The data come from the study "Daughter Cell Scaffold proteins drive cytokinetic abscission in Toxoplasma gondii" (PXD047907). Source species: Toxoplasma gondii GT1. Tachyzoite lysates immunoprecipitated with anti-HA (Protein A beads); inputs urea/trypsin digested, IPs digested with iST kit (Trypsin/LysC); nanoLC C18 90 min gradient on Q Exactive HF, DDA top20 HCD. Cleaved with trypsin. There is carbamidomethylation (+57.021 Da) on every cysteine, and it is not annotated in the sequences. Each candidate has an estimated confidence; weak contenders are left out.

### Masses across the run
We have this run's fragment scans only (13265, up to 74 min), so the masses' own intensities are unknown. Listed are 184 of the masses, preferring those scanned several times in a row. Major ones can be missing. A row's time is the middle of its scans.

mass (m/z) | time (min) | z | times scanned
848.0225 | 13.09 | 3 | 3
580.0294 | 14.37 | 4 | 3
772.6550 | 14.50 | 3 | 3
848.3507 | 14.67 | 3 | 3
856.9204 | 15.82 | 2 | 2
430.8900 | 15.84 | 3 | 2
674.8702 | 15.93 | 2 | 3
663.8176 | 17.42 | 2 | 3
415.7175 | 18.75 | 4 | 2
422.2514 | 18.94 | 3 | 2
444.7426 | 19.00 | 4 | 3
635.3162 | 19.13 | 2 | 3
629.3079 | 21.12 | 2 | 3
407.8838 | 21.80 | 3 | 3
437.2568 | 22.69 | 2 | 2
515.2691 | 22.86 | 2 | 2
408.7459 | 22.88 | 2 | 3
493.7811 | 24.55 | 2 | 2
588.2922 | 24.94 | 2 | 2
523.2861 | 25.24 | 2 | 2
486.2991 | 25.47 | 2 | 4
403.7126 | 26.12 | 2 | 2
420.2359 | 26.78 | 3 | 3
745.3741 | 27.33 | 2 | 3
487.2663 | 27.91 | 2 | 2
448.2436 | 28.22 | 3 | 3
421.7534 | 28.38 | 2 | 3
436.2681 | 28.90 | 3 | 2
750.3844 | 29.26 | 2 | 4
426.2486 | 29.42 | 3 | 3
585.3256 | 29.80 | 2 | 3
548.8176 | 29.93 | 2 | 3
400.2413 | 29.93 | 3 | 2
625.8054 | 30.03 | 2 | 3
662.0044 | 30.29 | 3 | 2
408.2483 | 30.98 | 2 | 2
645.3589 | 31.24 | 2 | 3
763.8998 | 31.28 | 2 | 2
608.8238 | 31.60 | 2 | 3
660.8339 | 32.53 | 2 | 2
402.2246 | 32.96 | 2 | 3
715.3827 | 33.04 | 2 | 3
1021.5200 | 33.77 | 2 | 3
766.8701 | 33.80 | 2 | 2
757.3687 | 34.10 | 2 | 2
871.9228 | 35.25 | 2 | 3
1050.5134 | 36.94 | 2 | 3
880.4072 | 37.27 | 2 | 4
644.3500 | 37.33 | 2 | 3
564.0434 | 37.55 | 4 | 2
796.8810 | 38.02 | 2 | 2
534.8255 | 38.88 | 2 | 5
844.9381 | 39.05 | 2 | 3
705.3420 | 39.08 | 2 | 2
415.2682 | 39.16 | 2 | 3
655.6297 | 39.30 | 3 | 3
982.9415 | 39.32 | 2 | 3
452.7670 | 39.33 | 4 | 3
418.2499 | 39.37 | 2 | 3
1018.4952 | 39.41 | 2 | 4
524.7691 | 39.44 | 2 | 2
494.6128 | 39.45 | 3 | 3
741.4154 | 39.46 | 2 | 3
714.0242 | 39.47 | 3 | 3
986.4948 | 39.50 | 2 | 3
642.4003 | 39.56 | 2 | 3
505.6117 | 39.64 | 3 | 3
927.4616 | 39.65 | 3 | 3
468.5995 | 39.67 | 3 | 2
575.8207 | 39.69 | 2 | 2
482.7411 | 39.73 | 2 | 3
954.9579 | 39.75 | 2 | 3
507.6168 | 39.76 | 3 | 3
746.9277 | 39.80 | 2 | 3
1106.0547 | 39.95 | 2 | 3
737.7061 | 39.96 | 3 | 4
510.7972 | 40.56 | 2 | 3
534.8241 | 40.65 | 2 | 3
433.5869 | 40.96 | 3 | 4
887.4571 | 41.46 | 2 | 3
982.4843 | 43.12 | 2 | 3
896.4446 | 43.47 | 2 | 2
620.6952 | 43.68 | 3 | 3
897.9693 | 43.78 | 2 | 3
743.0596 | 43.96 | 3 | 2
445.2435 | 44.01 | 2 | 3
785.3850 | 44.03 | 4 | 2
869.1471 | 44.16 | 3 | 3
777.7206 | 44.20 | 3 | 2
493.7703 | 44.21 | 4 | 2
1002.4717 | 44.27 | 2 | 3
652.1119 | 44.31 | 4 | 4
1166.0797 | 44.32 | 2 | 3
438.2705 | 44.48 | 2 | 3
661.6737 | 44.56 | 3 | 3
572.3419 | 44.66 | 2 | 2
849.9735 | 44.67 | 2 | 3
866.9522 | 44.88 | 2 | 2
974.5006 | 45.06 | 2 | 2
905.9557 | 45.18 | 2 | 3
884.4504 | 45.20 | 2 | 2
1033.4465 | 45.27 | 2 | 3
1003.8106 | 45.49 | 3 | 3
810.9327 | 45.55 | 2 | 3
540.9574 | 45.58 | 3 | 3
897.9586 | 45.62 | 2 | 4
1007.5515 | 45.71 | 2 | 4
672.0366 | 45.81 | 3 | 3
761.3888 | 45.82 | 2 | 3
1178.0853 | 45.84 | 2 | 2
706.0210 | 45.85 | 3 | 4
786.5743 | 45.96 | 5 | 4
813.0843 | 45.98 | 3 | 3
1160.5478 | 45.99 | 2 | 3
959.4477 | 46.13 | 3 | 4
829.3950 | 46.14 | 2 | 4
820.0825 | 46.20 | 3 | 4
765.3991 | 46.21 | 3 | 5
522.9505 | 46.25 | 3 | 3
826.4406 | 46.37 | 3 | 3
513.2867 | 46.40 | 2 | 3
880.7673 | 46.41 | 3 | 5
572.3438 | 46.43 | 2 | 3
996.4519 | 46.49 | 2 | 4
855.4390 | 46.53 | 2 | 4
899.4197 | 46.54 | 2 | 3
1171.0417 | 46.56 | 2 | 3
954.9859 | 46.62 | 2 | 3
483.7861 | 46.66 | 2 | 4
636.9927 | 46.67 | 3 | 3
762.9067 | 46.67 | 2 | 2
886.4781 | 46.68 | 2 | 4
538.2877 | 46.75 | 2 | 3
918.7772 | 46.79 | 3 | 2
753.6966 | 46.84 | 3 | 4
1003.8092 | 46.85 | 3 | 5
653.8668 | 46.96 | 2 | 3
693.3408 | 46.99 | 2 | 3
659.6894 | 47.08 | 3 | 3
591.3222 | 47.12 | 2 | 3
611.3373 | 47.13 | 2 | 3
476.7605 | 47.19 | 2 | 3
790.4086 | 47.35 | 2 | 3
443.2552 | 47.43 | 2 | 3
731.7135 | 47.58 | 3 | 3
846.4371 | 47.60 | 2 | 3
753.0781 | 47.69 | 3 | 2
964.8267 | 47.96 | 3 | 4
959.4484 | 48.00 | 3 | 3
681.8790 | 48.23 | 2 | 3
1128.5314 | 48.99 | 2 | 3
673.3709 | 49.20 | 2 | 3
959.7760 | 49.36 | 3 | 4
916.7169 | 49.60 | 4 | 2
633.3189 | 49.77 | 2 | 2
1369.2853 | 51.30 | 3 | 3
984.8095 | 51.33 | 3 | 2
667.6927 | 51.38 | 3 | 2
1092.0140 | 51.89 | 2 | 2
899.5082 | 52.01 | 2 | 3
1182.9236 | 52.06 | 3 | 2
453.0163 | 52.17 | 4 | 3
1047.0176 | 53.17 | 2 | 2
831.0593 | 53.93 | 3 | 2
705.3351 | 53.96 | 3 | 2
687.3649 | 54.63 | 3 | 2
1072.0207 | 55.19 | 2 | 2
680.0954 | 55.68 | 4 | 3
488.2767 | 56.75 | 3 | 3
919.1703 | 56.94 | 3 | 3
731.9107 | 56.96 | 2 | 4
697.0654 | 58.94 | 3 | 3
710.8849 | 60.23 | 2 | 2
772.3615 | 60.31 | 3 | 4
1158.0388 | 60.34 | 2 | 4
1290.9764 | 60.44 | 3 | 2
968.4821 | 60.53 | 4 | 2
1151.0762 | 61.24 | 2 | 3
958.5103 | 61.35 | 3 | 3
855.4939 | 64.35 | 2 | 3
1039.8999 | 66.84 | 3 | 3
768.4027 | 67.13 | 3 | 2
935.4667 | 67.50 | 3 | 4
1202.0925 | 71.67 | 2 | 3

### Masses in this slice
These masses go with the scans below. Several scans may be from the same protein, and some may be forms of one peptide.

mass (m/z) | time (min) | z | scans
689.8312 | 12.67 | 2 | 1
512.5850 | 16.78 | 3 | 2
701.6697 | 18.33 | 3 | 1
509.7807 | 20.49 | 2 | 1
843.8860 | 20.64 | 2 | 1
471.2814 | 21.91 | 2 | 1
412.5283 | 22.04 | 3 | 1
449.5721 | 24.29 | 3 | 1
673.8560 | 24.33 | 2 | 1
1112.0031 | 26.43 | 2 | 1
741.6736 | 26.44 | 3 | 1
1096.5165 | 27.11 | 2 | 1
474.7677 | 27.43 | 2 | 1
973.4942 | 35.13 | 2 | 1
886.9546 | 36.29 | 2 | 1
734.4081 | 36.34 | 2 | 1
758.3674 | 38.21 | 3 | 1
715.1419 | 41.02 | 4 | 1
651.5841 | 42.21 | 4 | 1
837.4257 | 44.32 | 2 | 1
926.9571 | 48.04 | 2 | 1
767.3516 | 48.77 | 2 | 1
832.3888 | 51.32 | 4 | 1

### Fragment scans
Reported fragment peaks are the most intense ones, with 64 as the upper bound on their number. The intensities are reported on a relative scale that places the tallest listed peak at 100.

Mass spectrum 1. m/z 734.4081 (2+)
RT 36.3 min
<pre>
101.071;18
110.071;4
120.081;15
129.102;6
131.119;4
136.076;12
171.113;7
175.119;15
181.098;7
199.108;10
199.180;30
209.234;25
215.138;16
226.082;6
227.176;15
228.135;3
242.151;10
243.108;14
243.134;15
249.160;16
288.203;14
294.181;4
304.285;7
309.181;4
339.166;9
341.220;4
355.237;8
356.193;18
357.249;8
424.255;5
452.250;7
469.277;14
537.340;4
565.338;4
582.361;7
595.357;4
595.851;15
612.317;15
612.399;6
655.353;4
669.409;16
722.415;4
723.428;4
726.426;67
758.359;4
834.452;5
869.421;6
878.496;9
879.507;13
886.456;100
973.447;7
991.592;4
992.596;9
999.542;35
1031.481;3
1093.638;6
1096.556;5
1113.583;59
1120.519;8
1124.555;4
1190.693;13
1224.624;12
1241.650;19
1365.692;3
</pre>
Possible sequences:
#1 ILQNLCGGPNIIR [99%]
Labelled peaks: 175.12: y1; 288.20: y2; 669.41: y6; 726.43: y7; 886.46: y8; 999.54: y9; 1113.58: y10; 1241.65: y11; 227.18: b2; 355.24: b3; 469.28: b4; 582.36: b5; 595.36: y5-NH3; 1096.56: y10-NH3; 1224.62: y11-NH3; 452.25: b4-NH3; 565.34: b5-NH3; 199.18: a2; 228.14: int NL; 242.15: int LQ; 243.11: int QN; 341.22: int NII; 356.19: int LQN; 101.07: imm(Q)

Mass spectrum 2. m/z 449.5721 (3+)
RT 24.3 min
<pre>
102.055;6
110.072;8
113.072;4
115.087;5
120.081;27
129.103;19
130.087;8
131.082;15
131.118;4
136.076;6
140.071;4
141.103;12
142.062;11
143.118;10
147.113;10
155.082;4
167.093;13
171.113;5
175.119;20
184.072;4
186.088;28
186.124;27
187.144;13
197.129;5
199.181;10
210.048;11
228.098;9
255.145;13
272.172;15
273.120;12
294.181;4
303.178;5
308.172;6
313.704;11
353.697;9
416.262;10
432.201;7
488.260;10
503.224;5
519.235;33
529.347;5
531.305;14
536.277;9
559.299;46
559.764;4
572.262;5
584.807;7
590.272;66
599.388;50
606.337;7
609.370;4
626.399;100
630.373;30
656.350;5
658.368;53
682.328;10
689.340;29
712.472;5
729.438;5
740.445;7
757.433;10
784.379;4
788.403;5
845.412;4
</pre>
Possible sequences:
#1 RPSFAVVASCPR [99%]
Labelled peaks: 175.12: y1; 272.17: y2; 432.20: y3; 519.24: y4; 590.27: y5; 689.34: y6; 788.40: y7; 488.26: b4; 559.30: b5; 658.37: b6; 757.43: b7; 255.15: y2-NH3; 572.26: y5-H2O; 531.31: a5; 630.37: a6; 729.44: a7; 120.08: imm(F)

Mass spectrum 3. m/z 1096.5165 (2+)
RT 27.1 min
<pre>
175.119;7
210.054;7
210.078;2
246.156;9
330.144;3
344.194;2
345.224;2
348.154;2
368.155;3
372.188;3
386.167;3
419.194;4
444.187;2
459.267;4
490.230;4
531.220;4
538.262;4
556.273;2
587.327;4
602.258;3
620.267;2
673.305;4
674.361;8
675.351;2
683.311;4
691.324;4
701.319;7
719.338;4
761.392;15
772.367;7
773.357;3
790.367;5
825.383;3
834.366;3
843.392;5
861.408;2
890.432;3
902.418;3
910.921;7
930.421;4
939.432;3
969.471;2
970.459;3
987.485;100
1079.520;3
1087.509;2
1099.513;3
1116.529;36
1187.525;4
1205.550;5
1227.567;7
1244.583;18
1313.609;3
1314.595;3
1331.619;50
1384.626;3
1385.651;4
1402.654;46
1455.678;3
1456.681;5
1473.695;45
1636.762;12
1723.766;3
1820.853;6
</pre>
Possible sequences:
#1 GLSGGPSYAASQEPESSQNVAR [99%]
Labelled peaks: 175.12: y1; 246.16: y2; 345.22: y3; 459.27: y4; 587.33: y5; 674.36: y6; 761.39: y7; 890.43: y8; 987.49: y9; 1116.53: y10; 1244.58: y11; 1331.62: y12; 1402.65: y13; 1473.70: y14; 1636.76: y15; 1723.77: y16; 1820.85: y17; 910.92: y17²⁺; 939.43: y18²⁺; 372.19: b5; 556.27: b7; 719.34: b8; 790.37: b9; 861.41: b10; 1205.55: b13; 969.47: y9-H2O; 970.46: y9-NH3; 1099.51: y10-NH3; 1227.57: y11-NH3; 1313.61: y12-H2O; 1314.60: y12-NH3; 1384.63: y13-H2O; 1455.68: y14-H2O; 1456.68: y14-NH3; 902.42: y17-NH3²⁺; 538.26: b7-H2O; 701.32: b8-H2O; 772.37: b9-H2O; 843.39: b10-H2O; 930.42: b11-H2O; 1187.53: b13-H2O; 344.19: a5; 1087.51: precursor-H2O²⁺; 330.14: int SQN; 348.15: int PSY; 419.19: int PSYA; 490.23: int PSYAA

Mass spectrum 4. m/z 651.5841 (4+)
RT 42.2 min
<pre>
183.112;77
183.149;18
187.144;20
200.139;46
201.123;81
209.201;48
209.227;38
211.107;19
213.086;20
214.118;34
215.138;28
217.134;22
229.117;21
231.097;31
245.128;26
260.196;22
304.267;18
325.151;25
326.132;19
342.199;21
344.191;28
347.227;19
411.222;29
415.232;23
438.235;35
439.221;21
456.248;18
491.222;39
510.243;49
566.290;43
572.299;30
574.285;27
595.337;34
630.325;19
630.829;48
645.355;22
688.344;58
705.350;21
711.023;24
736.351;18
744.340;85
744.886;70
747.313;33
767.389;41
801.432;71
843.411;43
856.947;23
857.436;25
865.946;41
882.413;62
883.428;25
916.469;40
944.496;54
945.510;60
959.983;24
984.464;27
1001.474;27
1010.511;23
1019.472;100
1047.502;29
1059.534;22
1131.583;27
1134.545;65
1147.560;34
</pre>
Possible sequences:
#1 QVDIQTSTELLDLKHDGDTFSIK [99%]
Labelled peaks: 260.20: y2; 347.23: y3; 595.34: y5; 767.39: y7; 882.41: y8; 1019.47: y9; 510.24: y9²⁺; 1147.56: y10; 574.29: y10²⁺; 630.83: y11²⁺; 688.34: y12²⁺; 744.89: y13²⁺; 801.43: y14²⁺; 865.95: y15²⁺; 916.47: y16²⁺; 959.98: y17²⁺; 1010.51: y18²⁺; 456.25: b4; 1001.47: y9-H2O; 856.95: y15-H2O²⁺; 857.44: y15-NH3²⁺; 211.11: b2-NH3; 325.15: b3-H2O; 326.13: b3-NH3; 438.24: b4-H2O; 439.22: b4-NH3; 566.29: b5-H2O; 984.46: b9-H2O; 200.14: a2; 183.11: int SI-H2O; 201.12: int SI; 213.09: int TE-H2O; 229.12: int DI; 231.10: int TE; 342.20: int LLD

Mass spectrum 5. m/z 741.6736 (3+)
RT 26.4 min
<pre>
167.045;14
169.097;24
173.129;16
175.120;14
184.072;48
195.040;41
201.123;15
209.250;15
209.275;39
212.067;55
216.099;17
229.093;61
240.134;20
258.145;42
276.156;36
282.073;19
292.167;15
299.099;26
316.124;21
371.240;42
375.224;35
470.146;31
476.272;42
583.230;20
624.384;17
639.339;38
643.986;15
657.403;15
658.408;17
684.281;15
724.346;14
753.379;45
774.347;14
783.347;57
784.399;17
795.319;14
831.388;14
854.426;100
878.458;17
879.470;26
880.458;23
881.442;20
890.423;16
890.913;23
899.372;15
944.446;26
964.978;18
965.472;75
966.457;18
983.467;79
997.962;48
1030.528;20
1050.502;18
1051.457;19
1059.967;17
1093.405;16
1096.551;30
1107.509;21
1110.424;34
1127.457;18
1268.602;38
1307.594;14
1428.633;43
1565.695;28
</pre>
Possible sequences:
#1 NNSQTIHCGDIETNYTVEK [99%]
Labelled peaks: 276.16: y2; 375.22: y3; 476.27: y4; 639.34: y5; 753.38: y6; 854.43: y7; 983.47: y8; 1096.55: y9; 1268.60: y11; 1428.63: y12; 1565.70: y13; 783.35: y13²⁺; 890.42: y15²⁺; 997.96: y17²⁺; 229.09: b2; 316.12: b3; 1127.46: b10; 258.15: y2-H2O; 774.35: y13-H2O²⁺; 212.07: b2-NH3; 299.10: b3-NH3; 1110.42: b10-NH3; 173.13: int TV-CO; 201.12: int TV; 216.10: int SQ; 470.15: int HCGD

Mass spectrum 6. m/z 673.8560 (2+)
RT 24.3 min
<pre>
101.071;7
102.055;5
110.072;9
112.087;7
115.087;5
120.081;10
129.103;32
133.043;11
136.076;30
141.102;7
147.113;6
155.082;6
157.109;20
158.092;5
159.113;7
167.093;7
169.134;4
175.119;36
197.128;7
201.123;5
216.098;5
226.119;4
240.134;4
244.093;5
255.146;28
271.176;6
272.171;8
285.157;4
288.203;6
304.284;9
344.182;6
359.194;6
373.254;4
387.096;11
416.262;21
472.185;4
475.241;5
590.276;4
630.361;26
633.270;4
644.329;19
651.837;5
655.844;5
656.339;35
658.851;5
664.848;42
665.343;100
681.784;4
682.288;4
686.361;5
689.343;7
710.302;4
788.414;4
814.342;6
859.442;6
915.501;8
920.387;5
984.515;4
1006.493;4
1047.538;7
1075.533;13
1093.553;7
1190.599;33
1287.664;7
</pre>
The same neutral mass as scan 2, at another charge and at about the same time. The peaks in common include that scan's y1, y2, y5, y6 and y7.
Possible sequences:
#1 RPSFAVVASCPR [99%]
Labelled peaks: 175.12: y1; 272.17: y2; 590.28: y5; 689.34: y6; 788.41: y7; 859.44: y8; 1093.55: y10; 1190.60: y11; 915.50: b9; 1075.53: b10; 157.11: y1-H2O; 158.09: y1-NH3; 255.15: y2-NH3; 1047.54: a10; 664.85: precursor-H2O²⁺; 665.34: precursor-NH3²⁺; 112.09: imm(R-NH3); 120.08: imm(F); 133.04: imm(C(cam))

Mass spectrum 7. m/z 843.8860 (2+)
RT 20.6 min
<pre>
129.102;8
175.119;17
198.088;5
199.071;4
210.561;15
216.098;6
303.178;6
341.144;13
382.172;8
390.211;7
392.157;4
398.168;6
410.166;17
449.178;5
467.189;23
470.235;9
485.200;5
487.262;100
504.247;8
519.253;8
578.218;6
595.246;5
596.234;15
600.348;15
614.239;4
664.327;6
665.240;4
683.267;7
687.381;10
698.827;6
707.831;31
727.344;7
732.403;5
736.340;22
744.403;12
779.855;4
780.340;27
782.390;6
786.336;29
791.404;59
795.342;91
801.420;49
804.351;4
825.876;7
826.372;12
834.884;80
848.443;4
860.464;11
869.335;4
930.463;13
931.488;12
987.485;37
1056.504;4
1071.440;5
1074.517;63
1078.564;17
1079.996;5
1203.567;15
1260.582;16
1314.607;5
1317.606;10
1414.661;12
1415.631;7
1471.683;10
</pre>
Possible sequences:
#1 QSGPGGESGEGGSLPSQR [99%]
Labelled peaks: 175.12: y1; 303.18: y2; 390.21: y3; 487.26: y4; 600.35: y5; 687.38: y6; 744.40: y7; 801.42: y8; 930.46: y9; 987.49: y10; 1074.52: y11; 1203.57: y12; 1260.58: y13; 1317.61: y14; 1414.66: y15; 707.83: y15²⁺; 1471.68: y16; 736.34: y16²⁺; 779.86: y17²⁺; 216.10: b2; 470.24: y4-NH3; 1056.50: y11-H2O; 698.83: y15-H2O²⁺; 727.34: y16-H2O²⁺; 198.09: b2-H2O; 199.07: b2-NH3; 410.17: b5-NH3; 467.19: b6-NH3; 595.25: b7-H2O; 596.23: b7-NH3; 683.27: b8-NH3; 869.34: b10-NH3; 834.88: precursor-H2O²⁺; 341.14: int PGGE; 485.20: int PGGESG

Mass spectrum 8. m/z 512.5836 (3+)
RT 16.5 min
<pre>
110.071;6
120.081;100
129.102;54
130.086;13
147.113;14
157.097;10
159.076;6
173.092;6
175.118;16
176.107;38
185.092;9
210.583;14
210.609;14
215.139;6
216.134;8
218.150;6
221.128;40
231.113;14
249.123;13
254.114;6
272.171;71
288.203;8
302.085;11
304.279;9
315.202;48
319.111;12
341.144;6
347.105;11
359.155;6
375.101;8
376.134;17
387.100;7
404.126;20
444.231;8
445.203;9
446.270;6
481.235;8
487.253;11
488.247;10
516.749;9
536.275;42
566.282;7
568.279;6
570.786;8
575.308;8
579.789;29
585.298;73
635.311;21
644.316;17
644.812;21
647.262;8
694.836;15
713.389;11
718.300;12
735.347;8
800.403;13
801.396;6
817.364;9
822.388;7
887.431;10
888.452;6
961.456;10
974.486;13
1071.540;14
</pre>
Possible sequences:
#1 FTESPSSSKPSEPR [99%]
Labelled peaks: 175.12: y1; 272.17: y2; 488.25: y4; 585.30: y5; 713.39: y6; 444.23: y8²⁺; 974.49: y9; 1071.54: y10; 536.28: y10²⁺; 579.79: y11²⁺; 644.32: y12²⁺; 694.84: y13²⁺; 249.12: b2; 570.79: y11-H2O²⁺; 635.31: y12-H2O²⁺; 231.11: b2-H2O; 718.30: b7-H2O; 221.13: a2; 157.10: int SP-CO; 185.09: int SP; 216.13: int SK; 359.16: int SPSS; 487.25: int PSSSK; 120.08: imm(F); 644.81: y12²⁺ isotope

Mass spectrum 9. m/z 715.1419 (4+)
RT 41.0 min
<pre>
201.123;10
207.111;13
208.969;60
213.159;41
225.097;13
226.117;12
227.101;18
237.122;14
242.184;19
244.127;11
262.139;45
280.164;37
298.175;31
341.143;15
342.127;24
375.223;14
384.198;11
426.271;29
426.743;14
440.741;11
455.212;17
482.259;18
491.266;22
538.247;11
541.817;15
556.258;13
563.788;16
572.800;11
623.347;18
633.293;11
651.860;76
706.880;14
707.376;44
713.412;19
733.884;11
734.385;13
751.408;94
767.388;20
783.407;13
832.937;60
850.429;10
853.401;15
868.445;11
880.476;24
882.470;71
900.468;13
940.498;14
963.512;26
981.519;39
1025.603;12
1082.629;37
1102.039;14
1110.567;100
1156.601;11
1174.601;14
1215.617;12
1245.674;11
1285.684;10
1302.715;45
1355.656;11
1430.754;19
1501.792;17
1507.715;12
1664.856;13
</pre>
Possible sequences:
#1 IVPSIKPEDLTYAQGYGGVRPQLIDK [99%]
Labelled peaks: 262.14: y2; 375.22: y3; 713.41: y6; 1025.60: y9; 1082.63: y10; 541.82: y10²⁺; 1245.67: y11; 623.35: y11²⁺; 1302.72: y12; 651.86: y12²⁺; 1430.75: y13; 1501.79: y14; 751.41: y14²⁺; 1664.86: y15; 832.94: y15²⁺; 1110.57: y20²⁺; 1174.60: y21²⁺; 783.41: y21³⁺; 882.47: y24³⁺; 213.16: b2; 244.13: y2-H2O; 426.74: y7-NH3²⁺; 1285.68: y12-NH3; 706.88: y13-H2O²⁺; 707.38: y13-NH3²⁺; 1102.04: y20-NH3²⁺; 201.12: int SI; 226.12: int PQ; 227.10: int PE; 242.18: int IK; 280.16: int PSI-H2O; 298.18: int PSI; 342.13: int PED; 426.27: int PSIK; 455.21: int PEDL; 556.26: int PEDLT

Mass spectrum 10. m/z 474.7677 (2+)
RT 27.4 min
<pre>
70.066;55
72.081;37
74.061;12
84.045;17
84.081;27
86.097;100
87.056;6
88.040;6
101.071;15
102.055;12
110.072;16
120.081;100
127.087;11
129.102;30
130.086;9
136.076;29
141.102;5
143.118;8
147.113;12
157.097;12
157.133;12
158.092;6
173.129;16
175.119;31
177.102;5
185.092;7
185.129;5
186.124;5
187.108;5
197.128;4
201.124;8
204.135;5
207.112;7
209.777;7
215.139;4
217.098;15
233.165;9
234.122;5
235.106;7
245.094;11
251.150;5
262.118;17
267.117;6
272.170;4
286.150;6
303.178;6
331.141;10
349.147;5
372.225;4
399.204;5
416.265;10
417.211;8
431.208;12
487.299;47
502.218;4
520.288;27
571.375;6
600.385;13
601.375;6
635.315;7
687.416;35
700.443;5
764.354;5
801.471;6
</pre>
Possible sequences:
#1 FNSIALQR [99%]
Labelled peaks: 175.12: y1; 303.18: y2; 416.27: y3; 487.30: y4; 600.39: y5; 687.42: y6; 262.12: b2; 158.09: y1-NH3; 286.15: y2-NH3; 245.09: b2-NH3; 331.14: b3-H2O; 234.12: a2; 157.13: int IA-CO; 173.13: int SI-CO; 185.13: int IA; 201.12: int SI; 84.05: imm(Q-NH3); 86.10: imm(L/I); 87.06: imm(N); 101.07: imm(Q); 120.08: imm(F)

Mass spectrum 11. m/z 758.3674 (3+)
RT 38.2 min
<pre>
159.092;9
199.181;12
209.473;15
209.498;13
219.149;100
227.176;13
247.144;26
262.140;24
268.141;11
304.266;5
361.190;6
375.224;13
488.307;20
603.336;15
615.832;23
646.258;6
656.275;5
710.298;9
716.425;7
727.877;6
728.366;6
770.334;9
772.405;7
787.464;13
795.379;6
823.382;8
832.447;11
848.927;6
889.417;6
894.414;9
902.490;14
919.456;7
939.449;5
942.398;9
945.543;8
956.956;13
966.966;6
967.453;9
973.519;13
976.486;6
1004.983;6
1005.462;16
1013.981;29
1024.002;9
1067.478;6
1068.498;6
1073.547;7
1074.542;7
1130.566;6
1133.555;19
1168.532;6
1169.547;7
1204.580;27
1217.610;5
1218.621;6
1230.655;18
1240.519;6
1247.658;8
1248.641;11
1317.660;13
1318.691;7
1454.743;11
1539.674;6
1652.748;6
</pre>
Possible sequences:
#1 FVNSENQHLACADAIDLIDK [99%]
Labelled peaks: 262.14: y2; 375.22: y3; 488.31: y4; 603.34: y5; 716.43: y6; 787.46: y7; 902.49: y8; 973.52: y9; 1133.56: y10; 1204.58: y11; 1317.66: y12; 1454.74: y13; 727.88: y13²⁺; 848.93: y15²⁺; 956.96: y17²⁺; 1013.98: y18²⁺; 247.14: b2; 361.19: b3; 1004.98: y18-H2O²⁺; 1005.46: y18-NH3²⁺; 1539.67: b14-H2O; 770.33: b14-H2O²⁺; 1652.75: b15-H2O; 219.15: a2; 199.18: int LI-CO; 227.18: int LI

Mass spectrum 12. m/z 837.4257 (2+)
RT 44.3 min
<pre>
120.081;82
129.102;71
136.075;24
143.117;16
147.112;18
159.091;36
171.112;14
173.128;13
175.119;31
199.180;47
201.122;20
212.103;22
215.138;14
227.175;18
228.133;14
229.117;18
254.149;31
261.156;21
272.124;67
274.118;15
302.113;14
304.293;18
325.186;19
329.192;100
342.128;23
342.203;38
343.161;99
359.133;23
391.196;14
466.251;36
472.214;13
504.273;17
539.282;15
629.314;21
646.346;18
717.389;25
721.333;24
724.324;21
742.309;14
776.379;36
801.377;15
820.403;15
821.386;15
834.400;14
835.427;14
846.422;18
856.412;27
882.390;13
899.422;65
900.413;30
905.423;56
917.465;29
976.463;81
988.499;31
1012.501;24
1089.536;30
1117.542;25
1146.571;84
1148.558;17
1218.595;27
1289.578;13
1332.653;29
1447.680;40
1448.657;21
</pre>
Possible sequences:
#1 LIDWGLAEFYHPGR [99%]
Labelled peaks: 175.12: y1; 329.19: y3; 466.25: y4; 629.31: y5; 776.38: y6; 905.42: y7; 976.46: y8; 1089.54: y9; 1146.57: y10; 1332.65: y11; 1447.68: y12; 227.18: b2; 342.20: b3; 199.18: a2; 143.12: int GL-CO; 171.11: int GL; 201.12: int ID-CO; 229.12: int ID; 274.12: int DW-CO; 302.11: int DW; 359.13: int DWG; 120.08: imm(F); 136.08: imm(Y); 159.09: imm(W)

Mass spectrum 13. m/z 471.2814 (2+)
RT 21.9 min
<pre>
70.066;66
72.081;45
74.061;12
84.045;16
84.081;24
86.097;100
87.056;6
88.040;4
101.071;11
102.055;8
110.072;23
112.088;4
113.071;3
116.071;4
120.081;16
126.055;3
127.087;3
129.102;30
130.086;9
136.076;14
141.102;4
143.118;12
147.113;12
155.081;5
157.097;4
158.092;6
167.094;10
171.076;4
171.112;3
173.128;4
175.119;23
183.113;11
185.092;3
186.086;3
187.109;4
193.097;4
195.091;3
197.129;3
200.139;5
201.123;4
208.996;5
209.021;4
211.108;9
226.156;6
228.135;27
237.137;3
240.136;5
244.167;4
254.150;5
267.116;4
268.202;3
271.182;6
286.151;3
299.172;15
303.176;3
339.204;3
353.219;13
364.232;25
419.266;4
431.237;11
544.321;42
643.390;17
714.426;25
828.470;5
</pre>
Possible sequences:
#1 LNAVLQQR [99%]
Labelled peaks: 175.12: y1; 303.18: y2; 431.24: y3; 544.32: y4; 643.39: y5; 714.43: y6; 828.47: y7; 228.14: b2; 299.17: b3; 158.09: y1-NH3; 286.15: y2-NH3; 211.11: b2-NH3; 200.14: a2; 143.12: int AV-CO; 171.11: int AV; 186.09: int NA; 72.08: imm(V); 84.05: imm(Q-NH3); 86.10: imm(L/I); 87.06: imm(N); 101.07: imm(Q); 112.09: imm(R-NH3)

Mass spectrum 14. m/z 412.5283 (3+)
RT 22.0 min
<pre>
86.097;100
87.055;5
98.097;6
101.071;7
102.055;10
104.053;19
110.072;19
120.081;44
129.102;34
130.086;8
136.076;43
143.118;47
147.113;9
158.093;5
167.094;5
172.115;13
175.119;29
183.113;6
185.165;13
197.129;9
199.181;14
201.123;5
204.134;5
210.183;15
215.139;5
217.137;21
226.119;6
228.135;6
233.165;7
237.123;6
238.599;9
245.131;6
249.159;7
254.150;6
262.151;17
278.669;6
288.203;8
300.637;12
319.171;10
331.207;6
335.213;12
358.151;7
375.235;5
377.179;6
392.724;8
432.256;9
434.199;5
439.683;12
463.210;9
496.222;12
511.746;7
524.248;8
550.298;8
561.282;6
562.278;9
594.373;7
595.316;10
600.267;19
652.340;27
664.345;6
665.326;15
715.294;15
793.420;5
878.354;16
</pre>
Possible sequences:
#1 MLIYDHCQR [99%]
Labelled peaks: 175.12: y1; 463.21: y3; 600.27: y4; 300.64: y4²⁺; 715.29: y5; 358.15: y5²⁺; 878.35: y6; 439.68: y6²⁺; 496.22: y7²⁺; 245.13: b2; 158.09: y1-NH3; 217.14: a2; 86.10: imm(L/I); 101.07: imm(Q); 104.05: imm(M); 110.07: imm(H); 136.08: imm(Y)

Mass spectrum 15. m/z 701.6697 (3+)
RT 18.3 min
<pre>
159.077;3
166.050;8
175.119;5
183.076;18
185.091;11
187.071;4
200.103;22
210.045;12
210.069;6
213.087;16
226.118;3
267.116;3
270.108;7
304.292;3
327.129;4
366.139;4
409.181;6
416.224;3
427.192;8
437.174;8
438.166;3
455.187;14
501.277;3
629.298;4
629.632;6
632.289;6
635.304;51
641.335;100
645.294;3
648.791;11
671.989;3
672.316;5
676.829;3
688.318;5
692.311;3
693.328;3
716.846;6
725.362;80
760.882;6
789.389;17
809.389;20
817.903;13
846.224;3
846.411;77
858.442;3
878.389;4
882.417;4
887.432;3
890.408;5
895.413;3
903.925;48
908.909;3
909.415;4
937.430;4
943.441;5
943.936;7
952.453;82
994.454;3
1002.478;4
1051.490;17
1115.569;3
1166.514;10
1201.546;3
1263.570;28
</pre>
Possible sequences:
#1 AQPDGGGAPGTAGGPRDPQPSGR [99%]
Labelled peaks: 175.12: y1; 416.22: y4; 641.34: y6; 676.83: y14²⁺; 725.36: y15²⁺; 760.88: y16²⁺; 789.39: y17²⁺; 817.90: y18²⁺; 846.41: y19²⁺; 903.93: y20²⁺; 952.45: y21²⁺; 635.30: y21³⁺; 200.10: b2; 716.85: y15-NH3²⁺; 809.39: y18-NH3²⁺; 895.41: y20-NH3²⁺; 943.44: y21-H2O²⁺; 943.94: y21-NH3²⁺; 183.08: b2-NH3; 159.08: int GT; 185.09: int PS; 213.09: int PD; 226.12: int QP; 270.11: int PDG; 327.13: int PDGG; 455.19: int PDGGGA

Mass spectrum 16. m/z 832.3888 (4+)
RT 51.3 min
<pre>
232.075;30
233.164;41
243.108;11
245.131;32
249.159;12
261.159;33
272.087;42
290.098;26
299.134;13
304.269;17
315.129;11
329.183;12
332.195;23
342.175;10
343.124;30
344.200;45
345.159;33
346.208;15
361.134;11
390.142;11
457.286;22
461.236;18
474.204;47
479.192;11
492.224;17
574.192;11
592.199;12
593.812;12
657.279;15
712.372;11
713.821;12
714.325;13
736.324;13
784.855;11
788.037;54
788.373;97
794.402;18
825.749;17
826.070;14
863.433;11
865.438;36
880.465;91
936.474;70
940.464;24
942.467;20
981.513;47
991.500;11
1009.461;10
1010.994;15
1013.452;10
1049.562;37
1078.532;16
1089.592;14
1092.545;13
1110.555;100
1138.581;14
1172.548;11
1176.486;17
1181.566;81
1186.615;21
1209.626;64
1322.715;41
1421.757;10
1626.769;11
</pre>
Possible sequences:
#1 SDSACAIFIPDEHSAVNYYHLAASFVDQAK [99%]
Labelled peaks: 346.21: y3; 461.24: y4; 794.40: y7; 865.44: y8; 936.47: y9; 1049.56: y10; 1186.62: y11; 593.81: y11²⁺; 1626.77: y14; 863.43: y15²⁺; 942.47: y17²⁺; 1010.99: y18²⁺; 1181.57: y21²⁺; 788.04: y21³⁺; 290.10: b3; 361.13: b4; 592.20: b6; 329.18: y3-NH3; 1172.55: y21-H2O²⁺; 272.09: b3-H2O; 343.12: b4-H2O; 574.19: b6-H2O; 315.13: int DQA; 332.20: int AIF; 345.16: int CAI; 390.14: int SACA; 492.22: int CAIF; 788.37: y21³⁺ isotope

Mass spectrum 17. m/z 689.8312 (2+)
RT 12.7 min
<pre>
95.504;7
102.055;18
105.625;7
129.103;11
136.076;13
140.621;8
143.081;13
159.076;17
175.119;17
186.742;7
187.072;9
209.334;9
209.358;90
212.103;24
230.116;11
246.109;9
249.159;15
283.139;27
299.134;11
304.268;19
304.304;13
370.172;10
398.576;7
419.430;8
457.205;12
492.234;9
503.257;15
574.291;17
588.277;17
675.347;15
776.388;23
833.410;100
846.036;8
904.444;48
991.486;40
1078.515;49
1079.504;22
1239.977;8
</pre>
Possible sequences:
#1 AASASSAGTTAGEAAR [99%]
Labelled peaks: 175.12: y1; 503.26: y5; 574.29: y6; 675.35: y7; 776.39: y8; 833.41: y9; 904.44: y10; 991.49: y11; 1078.52: y12; 143.08: b2; 230.12: b3; 212.10: b3-H2O; 283.14: b4-H2O; 370.17: b5-H2O; 457.21: b6-H2O; 159.08: int AS; 187.07: int GE; 246.11: int SAS; 102.06: imm(E)

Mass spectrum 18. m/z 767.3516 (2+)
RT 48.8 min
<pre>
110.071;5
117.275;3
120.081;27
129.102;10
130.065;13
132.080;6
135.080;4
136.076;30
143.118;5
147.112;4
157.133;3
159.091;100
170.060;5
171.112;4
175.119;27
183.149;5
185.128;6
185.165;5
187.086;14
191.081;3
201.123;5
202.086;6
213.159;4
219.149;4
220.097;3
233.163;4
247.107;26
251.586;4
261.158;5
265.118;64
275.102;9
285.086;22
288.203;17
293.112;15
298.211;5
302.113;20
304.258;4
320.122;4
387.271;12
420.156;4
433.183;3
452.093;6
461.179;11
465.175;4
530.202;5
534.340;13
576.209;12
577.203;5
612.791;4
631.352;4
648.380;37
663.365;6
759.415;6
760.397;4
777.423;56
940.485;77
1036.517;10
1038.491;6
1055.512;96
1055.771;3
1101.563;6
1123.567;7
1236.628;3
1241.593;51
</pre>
Possible sequences:
#1 EYWDYENFVIR [99%]
Labelled peaks: 175.12: y1; 288.20: y2; 387.27: y3; 534.34: y4; 648.38: y5; 777.42: y6; 940.49: y7; 1055.51: y8; 1241.59: y9; 293.11: b2; 631.35: y5-NH3; 759.42: y6-H2O; 760.40: y6-NH3; 1038.49: y8-NH3; 612.79: y9-NH3²⁺; 275.10: b2-H2O; 461.18: b3-H2O; 576.21: b4-H2O; 265.12: a2; 185.17: int VI-CO; 213.16: int VI; 302.11: int WD; 465.18: int YWD; 120.08: imm(F); 136.08: imm(Y); 159.09: imm(W)

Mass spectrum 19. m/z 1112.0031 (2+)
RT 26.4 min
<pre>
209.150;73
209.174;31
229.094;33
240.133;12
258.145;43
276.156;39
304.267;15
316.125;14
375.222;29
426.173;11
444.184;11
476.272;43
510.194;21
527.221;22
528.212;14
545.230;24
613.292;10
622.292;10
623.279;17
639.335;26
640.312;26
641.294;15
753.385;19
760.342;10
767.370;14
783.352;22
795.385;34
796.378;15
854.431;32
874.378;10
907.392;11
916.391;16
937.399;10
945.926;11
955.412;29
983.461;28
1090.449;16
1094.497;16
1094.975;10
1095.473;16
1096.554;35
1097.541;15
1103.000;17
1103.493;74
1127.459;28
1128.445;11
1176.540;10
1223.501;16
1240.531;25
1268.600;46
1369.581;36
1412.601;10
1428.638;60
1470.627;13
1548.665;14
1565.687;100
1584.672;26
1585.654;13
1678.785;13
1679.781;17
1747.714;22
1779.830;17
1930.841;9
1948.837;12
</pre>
Same neutral mass as scan 5, at another charge and at about the same time. The peaks in common include scan 5's y6, y7, y8, y9, y11, y12, y13 and y13²⁺.
Possible sequences:
#1 NNSQTIHCGDIETNYTVEK [99%]
Labelled peaks: 276.16: y2; 375.22: y3; 476.27: y4; 639.34: y5; 753.39: y6; 854.43: y7; 983.46: y8; 1096.55: y9; 1268.60: y11; 1428.64: y12; 1565.69: y13; 783.35: y13²⁺; 1678.79: y14; 1779.83: y15; 229.09: b2; 316.13: b3; 444.18: b4; 545.23: b5; 795.39: b7; 955.41: b8; 1127.46: b10; 1240.53: b11; 1369.58: b12; 1470.63: b13; 1584.67: b14; 1747.71: b15; 874.38: b15²⁺; 258.15: y2-H2O; 1548.67: y13-NH3; 945.93: y16-NH3²⁺; 426.17: b4-H2O; 527.22: b5-H2O; 528.21: b5-NH3; 640.31: b6-H2O; 641.29: b6-NH3; 937.40: b8-H2O; 1223.50: b11-NH3; 916.39: b16-NH3²⁺; 1930.84: b17-NH3; 1103.00: precursor-H2O²⁺; 1103.49: precursor-NH3²⁺; 1679.78: y14 isotope

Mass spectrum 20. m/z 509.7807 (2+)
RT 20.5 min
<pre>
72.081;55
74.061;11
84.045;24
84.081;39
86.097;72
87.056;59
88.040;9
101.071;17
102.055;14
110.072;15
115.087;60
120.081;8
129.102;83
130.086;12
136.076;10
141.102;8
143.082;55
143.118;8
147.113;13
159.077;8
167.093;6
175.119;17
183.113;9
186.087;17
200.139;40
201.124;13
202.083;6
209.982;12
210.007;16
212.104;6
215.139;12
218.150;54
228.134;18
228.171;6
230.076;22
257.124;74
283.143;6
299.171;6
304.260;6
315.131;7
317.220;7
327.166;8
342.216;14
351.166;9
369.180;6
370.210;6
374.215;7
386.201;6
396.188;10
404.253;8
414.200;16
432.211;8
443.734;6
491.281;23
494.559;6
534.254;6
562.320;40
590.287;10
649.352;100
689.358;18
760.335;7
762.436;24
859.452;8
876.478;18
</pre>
Possible sequences:
#1 AANLSASSVKA [99%]
Labelled peaks: 218.15: y2; 317.22: y3; 404.25: y4; 491.28: y5; 562.32: y6; 649.35: y7; 762.44: y8; 876.48: y9; 143.08: b2; 257.12: b3; 370.21: b4; 200.14: y2-H2O; 201.12: y2-NH3; 859.45: y9-NH3; 115.09: a2; 342.22: a4; 159.08: int SA; 186.09: int AN; 228.13: int NL; 228.17: int VK; 299.17: int ANL; 386.20: int ANLS; 72.08: imm(V); 84.08: imm(K-NH3); 86.10: imm(L/I); 87.06: imm(N)

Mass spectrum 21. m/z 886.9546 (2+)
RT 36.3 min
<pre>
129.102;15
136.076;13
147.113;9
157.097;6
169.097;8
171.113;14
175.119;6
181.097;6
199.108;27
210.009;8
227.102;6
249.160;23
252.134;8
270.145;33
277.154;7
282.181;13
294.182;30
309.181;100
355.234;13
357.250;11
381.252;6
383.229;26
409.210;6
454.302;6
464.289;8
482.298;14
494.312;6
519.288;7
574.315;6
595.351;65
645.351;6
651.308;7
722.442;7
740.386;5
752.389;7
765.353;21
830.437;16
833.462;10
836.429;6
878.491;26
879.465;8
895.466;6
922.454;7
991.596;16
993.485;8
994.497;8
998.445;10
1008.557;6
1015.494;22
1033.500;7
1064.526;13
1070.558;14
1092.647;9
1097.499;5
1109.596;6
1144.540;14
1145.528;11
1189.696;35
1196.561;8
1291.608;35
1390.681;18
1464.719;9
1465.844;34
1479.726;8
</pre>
Possible sequences:
#1 TPALVFEHINNQDFK [99%]
Labelled peaks: 147.11: y1; 294.18: y2; 409.21: y3; 651.31: y5; 765.35: y6; 1015.49: y8; 1144.54: y9; 1291.61: y10; 1390.68: y11; 752.39: y12²⁺; 836.43: y14²⁺; 199.11: b2; 270.15: b3; 383.23: b4; 482.30: b5; 895.47: b8; 1008.56: b9; 1479.73: b13; 129.10: y1-H2O; 277.15: y2-NH3; 181.10: b2-H2O; 252.13: b3-H2O; 464.29: b5-H2O; 171.11: a2; 355.23: a4; 454.30: a5; 282.18: int PAL; 381.25: int PALV

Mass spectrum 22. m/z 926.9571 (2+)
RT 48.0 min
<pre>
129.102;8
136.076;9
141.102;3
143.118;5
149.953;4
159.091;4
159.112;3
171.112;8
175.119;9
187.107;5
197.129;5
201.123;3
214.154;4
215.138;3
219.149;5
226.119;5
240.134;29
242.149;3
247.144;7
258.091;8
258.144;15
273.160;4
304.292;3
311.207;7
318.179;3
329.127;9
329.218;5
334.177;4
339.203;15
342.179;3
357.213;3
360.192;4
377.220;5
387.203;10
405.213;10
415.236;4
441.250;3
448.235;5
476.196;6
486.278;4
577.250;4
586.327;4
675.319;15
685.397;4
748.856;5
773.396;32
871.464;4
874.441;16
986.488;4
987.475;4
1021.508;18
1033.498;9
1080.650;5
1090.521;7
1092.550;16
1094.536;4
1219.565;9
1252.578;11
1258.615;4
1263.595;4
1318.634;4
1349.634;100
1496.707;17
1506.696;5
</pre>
Possible sequences:
#1 VASVFPCAFTPVELCR [99%]
Labelled peaks: 175.12: y1; 448.24: y3; 773.40: y6; 874.44: y7; 1021.51: y8; 1092.55: y9; 1252.58: y10; 1349.63: y11; 675.32: y11²⁺; 1496.71: y12; 748.86: y12²⁺; 171.11: b2; 258.14: b3; 357.21: b4; 240.13: b3-H2O; 339.20: b4-H2O; 143.12: a2; 329.22: a4; 159.11: int SV-CO; 187.11: int SV; 197.13: int PV; 219.15: int VF-CO; 247.14: int VF; 258.09: int PC; 329.13: int PCA; 334.18: int SVF; 405.21: int ASVF; 476.20: int FPCA

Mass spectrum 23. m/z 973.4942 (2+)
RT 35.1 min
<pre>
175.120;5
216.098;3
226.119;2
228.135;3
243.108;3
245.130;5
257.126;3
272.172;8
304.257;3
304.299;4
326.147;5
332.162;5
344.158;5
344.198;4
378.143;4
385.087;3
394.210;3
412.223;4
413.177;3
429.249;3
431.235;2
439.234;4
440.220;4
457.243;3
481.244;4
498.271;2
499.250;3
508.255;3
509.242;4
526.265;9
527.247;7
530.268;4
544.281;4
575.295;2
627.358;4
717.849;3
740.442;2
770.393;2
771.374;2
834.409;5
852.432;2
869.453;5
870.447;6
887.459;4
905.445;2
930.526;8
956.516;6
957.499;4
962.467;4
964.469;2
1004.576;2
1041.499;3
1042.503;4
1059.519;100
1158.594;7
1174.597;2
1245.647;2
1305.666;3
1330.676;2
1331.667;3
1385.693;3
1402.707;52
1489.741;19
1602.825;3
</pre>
Possible sequences:
#1 AGNTLSPFVPGAGTTASQNR [99%]
Labelled peaks: 175.12: y1; 575.30: y5; 834.41: y8; 905.45: y9; 962.47: y10; 1059.52: y11; 530.27: y11²⁺; 1158.59: y12; 1305.67: y13; 1402.71: y14; 1489.74: y15; 1602.83: y16; 852.43: y17²⁺; 243.11: b3; 344.16: b4; 457.24: b5; 544.28: b6; 887.46: b9; 1041.50: y11-H2O; 1042.50: y11-NH3; 1385.69: y14-NH3; 326.15: b4-H2O; 439.23: b5-H2O; 440.22: b5-NH3; 526.27: b6-H2O; 527.25: b6-NH3; 770.39: b8-H2O; 771.37: b8-NH3; 869.45: b9-H2O; 870.45: b9-NH3; 429.25: a5; 964.47: precursor-H2O²⁺; 216.10: int NT; 226.12: int PGA; 245.13: int PF; 332.16: int SPF; 344.20: int PFV; 498.27: int PFVPG

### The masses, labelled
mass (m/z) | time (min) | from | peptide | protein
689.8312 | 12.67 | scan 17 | AASASSAGTTAGEAAR | non-specific serine/threonine protein kinase (S7WDT1)
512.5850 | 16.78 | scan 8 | FTESPSSSKPSEPR | Putative adenylate cyclase (S7WDA0)
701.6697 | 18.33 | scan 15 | AQPDGGGAPGTAGGPRDPQPSGR | Putative adenylate cyclase (S7WDA0)
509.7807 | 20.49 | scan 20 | AANLSASSVKA | non-specific serine/threonine protein kinase (S7WDT1)
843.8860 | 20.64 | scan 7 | QSGPGGESGEGGSLPSQR | Putative adenylate cyclase (S7WDA0)
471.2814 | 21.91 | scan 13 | LNAVLQQR | Putative adenylate cyclase (S7WDA0)
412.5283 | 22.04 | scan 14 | MLIYDHCQR | non-specific serine/threonine protein kinase (S7WDT1)
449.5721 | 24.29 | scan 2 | RPSFAVVASCPR | FAD Malate-dehydrogenase (MDH-FAD) (S7VY67)
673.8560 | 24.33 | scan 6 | RPSFAVVASCPR | FAD Malate-dehydrogenase (MDH-FAD) (S7VY67)
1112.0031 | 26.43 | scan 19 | NNSQTIHCGDIETNYTVEK | FAD Malate-dehydrogenase (MDH-FAD) (S7VY67)
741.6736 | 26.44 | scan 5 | NNSQTIHCGDIETNYTVEK | FAD Malate-dehydrogenase (MDH-FAD) (S7VY67)
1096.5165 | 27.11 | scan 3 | GLSGGPSYAASQEPESSQNVAR | non-specific serine/threonine protein kinase (S7WDT1)
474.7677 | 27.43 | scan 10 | FNSIALQR | Putative adenylate cyclase (S7WDA0)
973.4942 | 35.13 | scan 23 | AGNTLSPFVPGAGTTASQNR | Putative adenylate cyclase (S7WDA0)
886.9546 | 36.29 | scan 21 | TPALVFEHINNQDFK | non-specific serine/threonine protein kinase (S7WDT1)
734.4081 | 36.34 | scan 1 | ILQNLCGGPNIIR | non-specific serine/threonine protein kinase (S7WDT1)
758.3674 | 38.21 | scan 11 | FVNSENQHLACADAIDLIDK | non-specific serine/threonine protein kinase (S7WDT1)
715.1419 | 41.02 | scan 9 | IVPSIKPEDLTYAQGYGGVRPQLIDK | FAD Malate-dehydrogenase (MDH-FAD) (S7VY67)
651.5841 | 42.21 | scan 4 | QVDIQTSTELLDLKHDGDTFSIK | FAD Malate-dehydrogenase (MDH-FAD) (S7VY67)
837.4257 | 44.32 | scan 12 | LIDWGLAEFYHPGR | non-specific serine/threonine protein kinase (S7WDT1)
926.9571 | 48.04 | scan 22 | VASVFPCAFTPVELCR | Putative adenylate cyclase (S7WDA0)
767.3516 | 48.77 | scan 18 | EYWDYENFVIR | non-specific serine/threonine protein kinase (S7WDT1)
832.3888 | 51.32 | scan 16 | SDSACAIFIPDEHSAVNYYHLAASFVDQAK | FAD Malate-dehydrogenase (MDH-FAD) (S7VY67)

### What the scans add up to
- Scans 1, 3, 11, 12, 14, 17, 18, 20 and 21: 9 peptides of non-specific serine/threonine protein kinase (TGGT1_263070, S7WDT1). These scans cover residues 115-136, 148-158, 236-251, 278-290, 302-316, 367-380, 478-506 and 529-539 of its 539 residues.
- Scans 2, 4, 5, 6, 9, 16 and 19: 5 peptides of FAD Malate-dehydrogenase (MDH-FAD) (TGGT1_288500, S7VY67). These scans cover residues 135-165, 249-278, 285-307 and 457-482 of its 550 residues.
- Scans 7, 8, 10, 13, 15, 22 and 23: 7 peptides of Putative adenylate cyclase (TGGT1_270865, S7WDA0). These scans cover residues 91-98, 1339-1356, 1523-1538, 1646-1665, 1749-1771, 1802-1809 and 1835-1848 of its 2040 residues.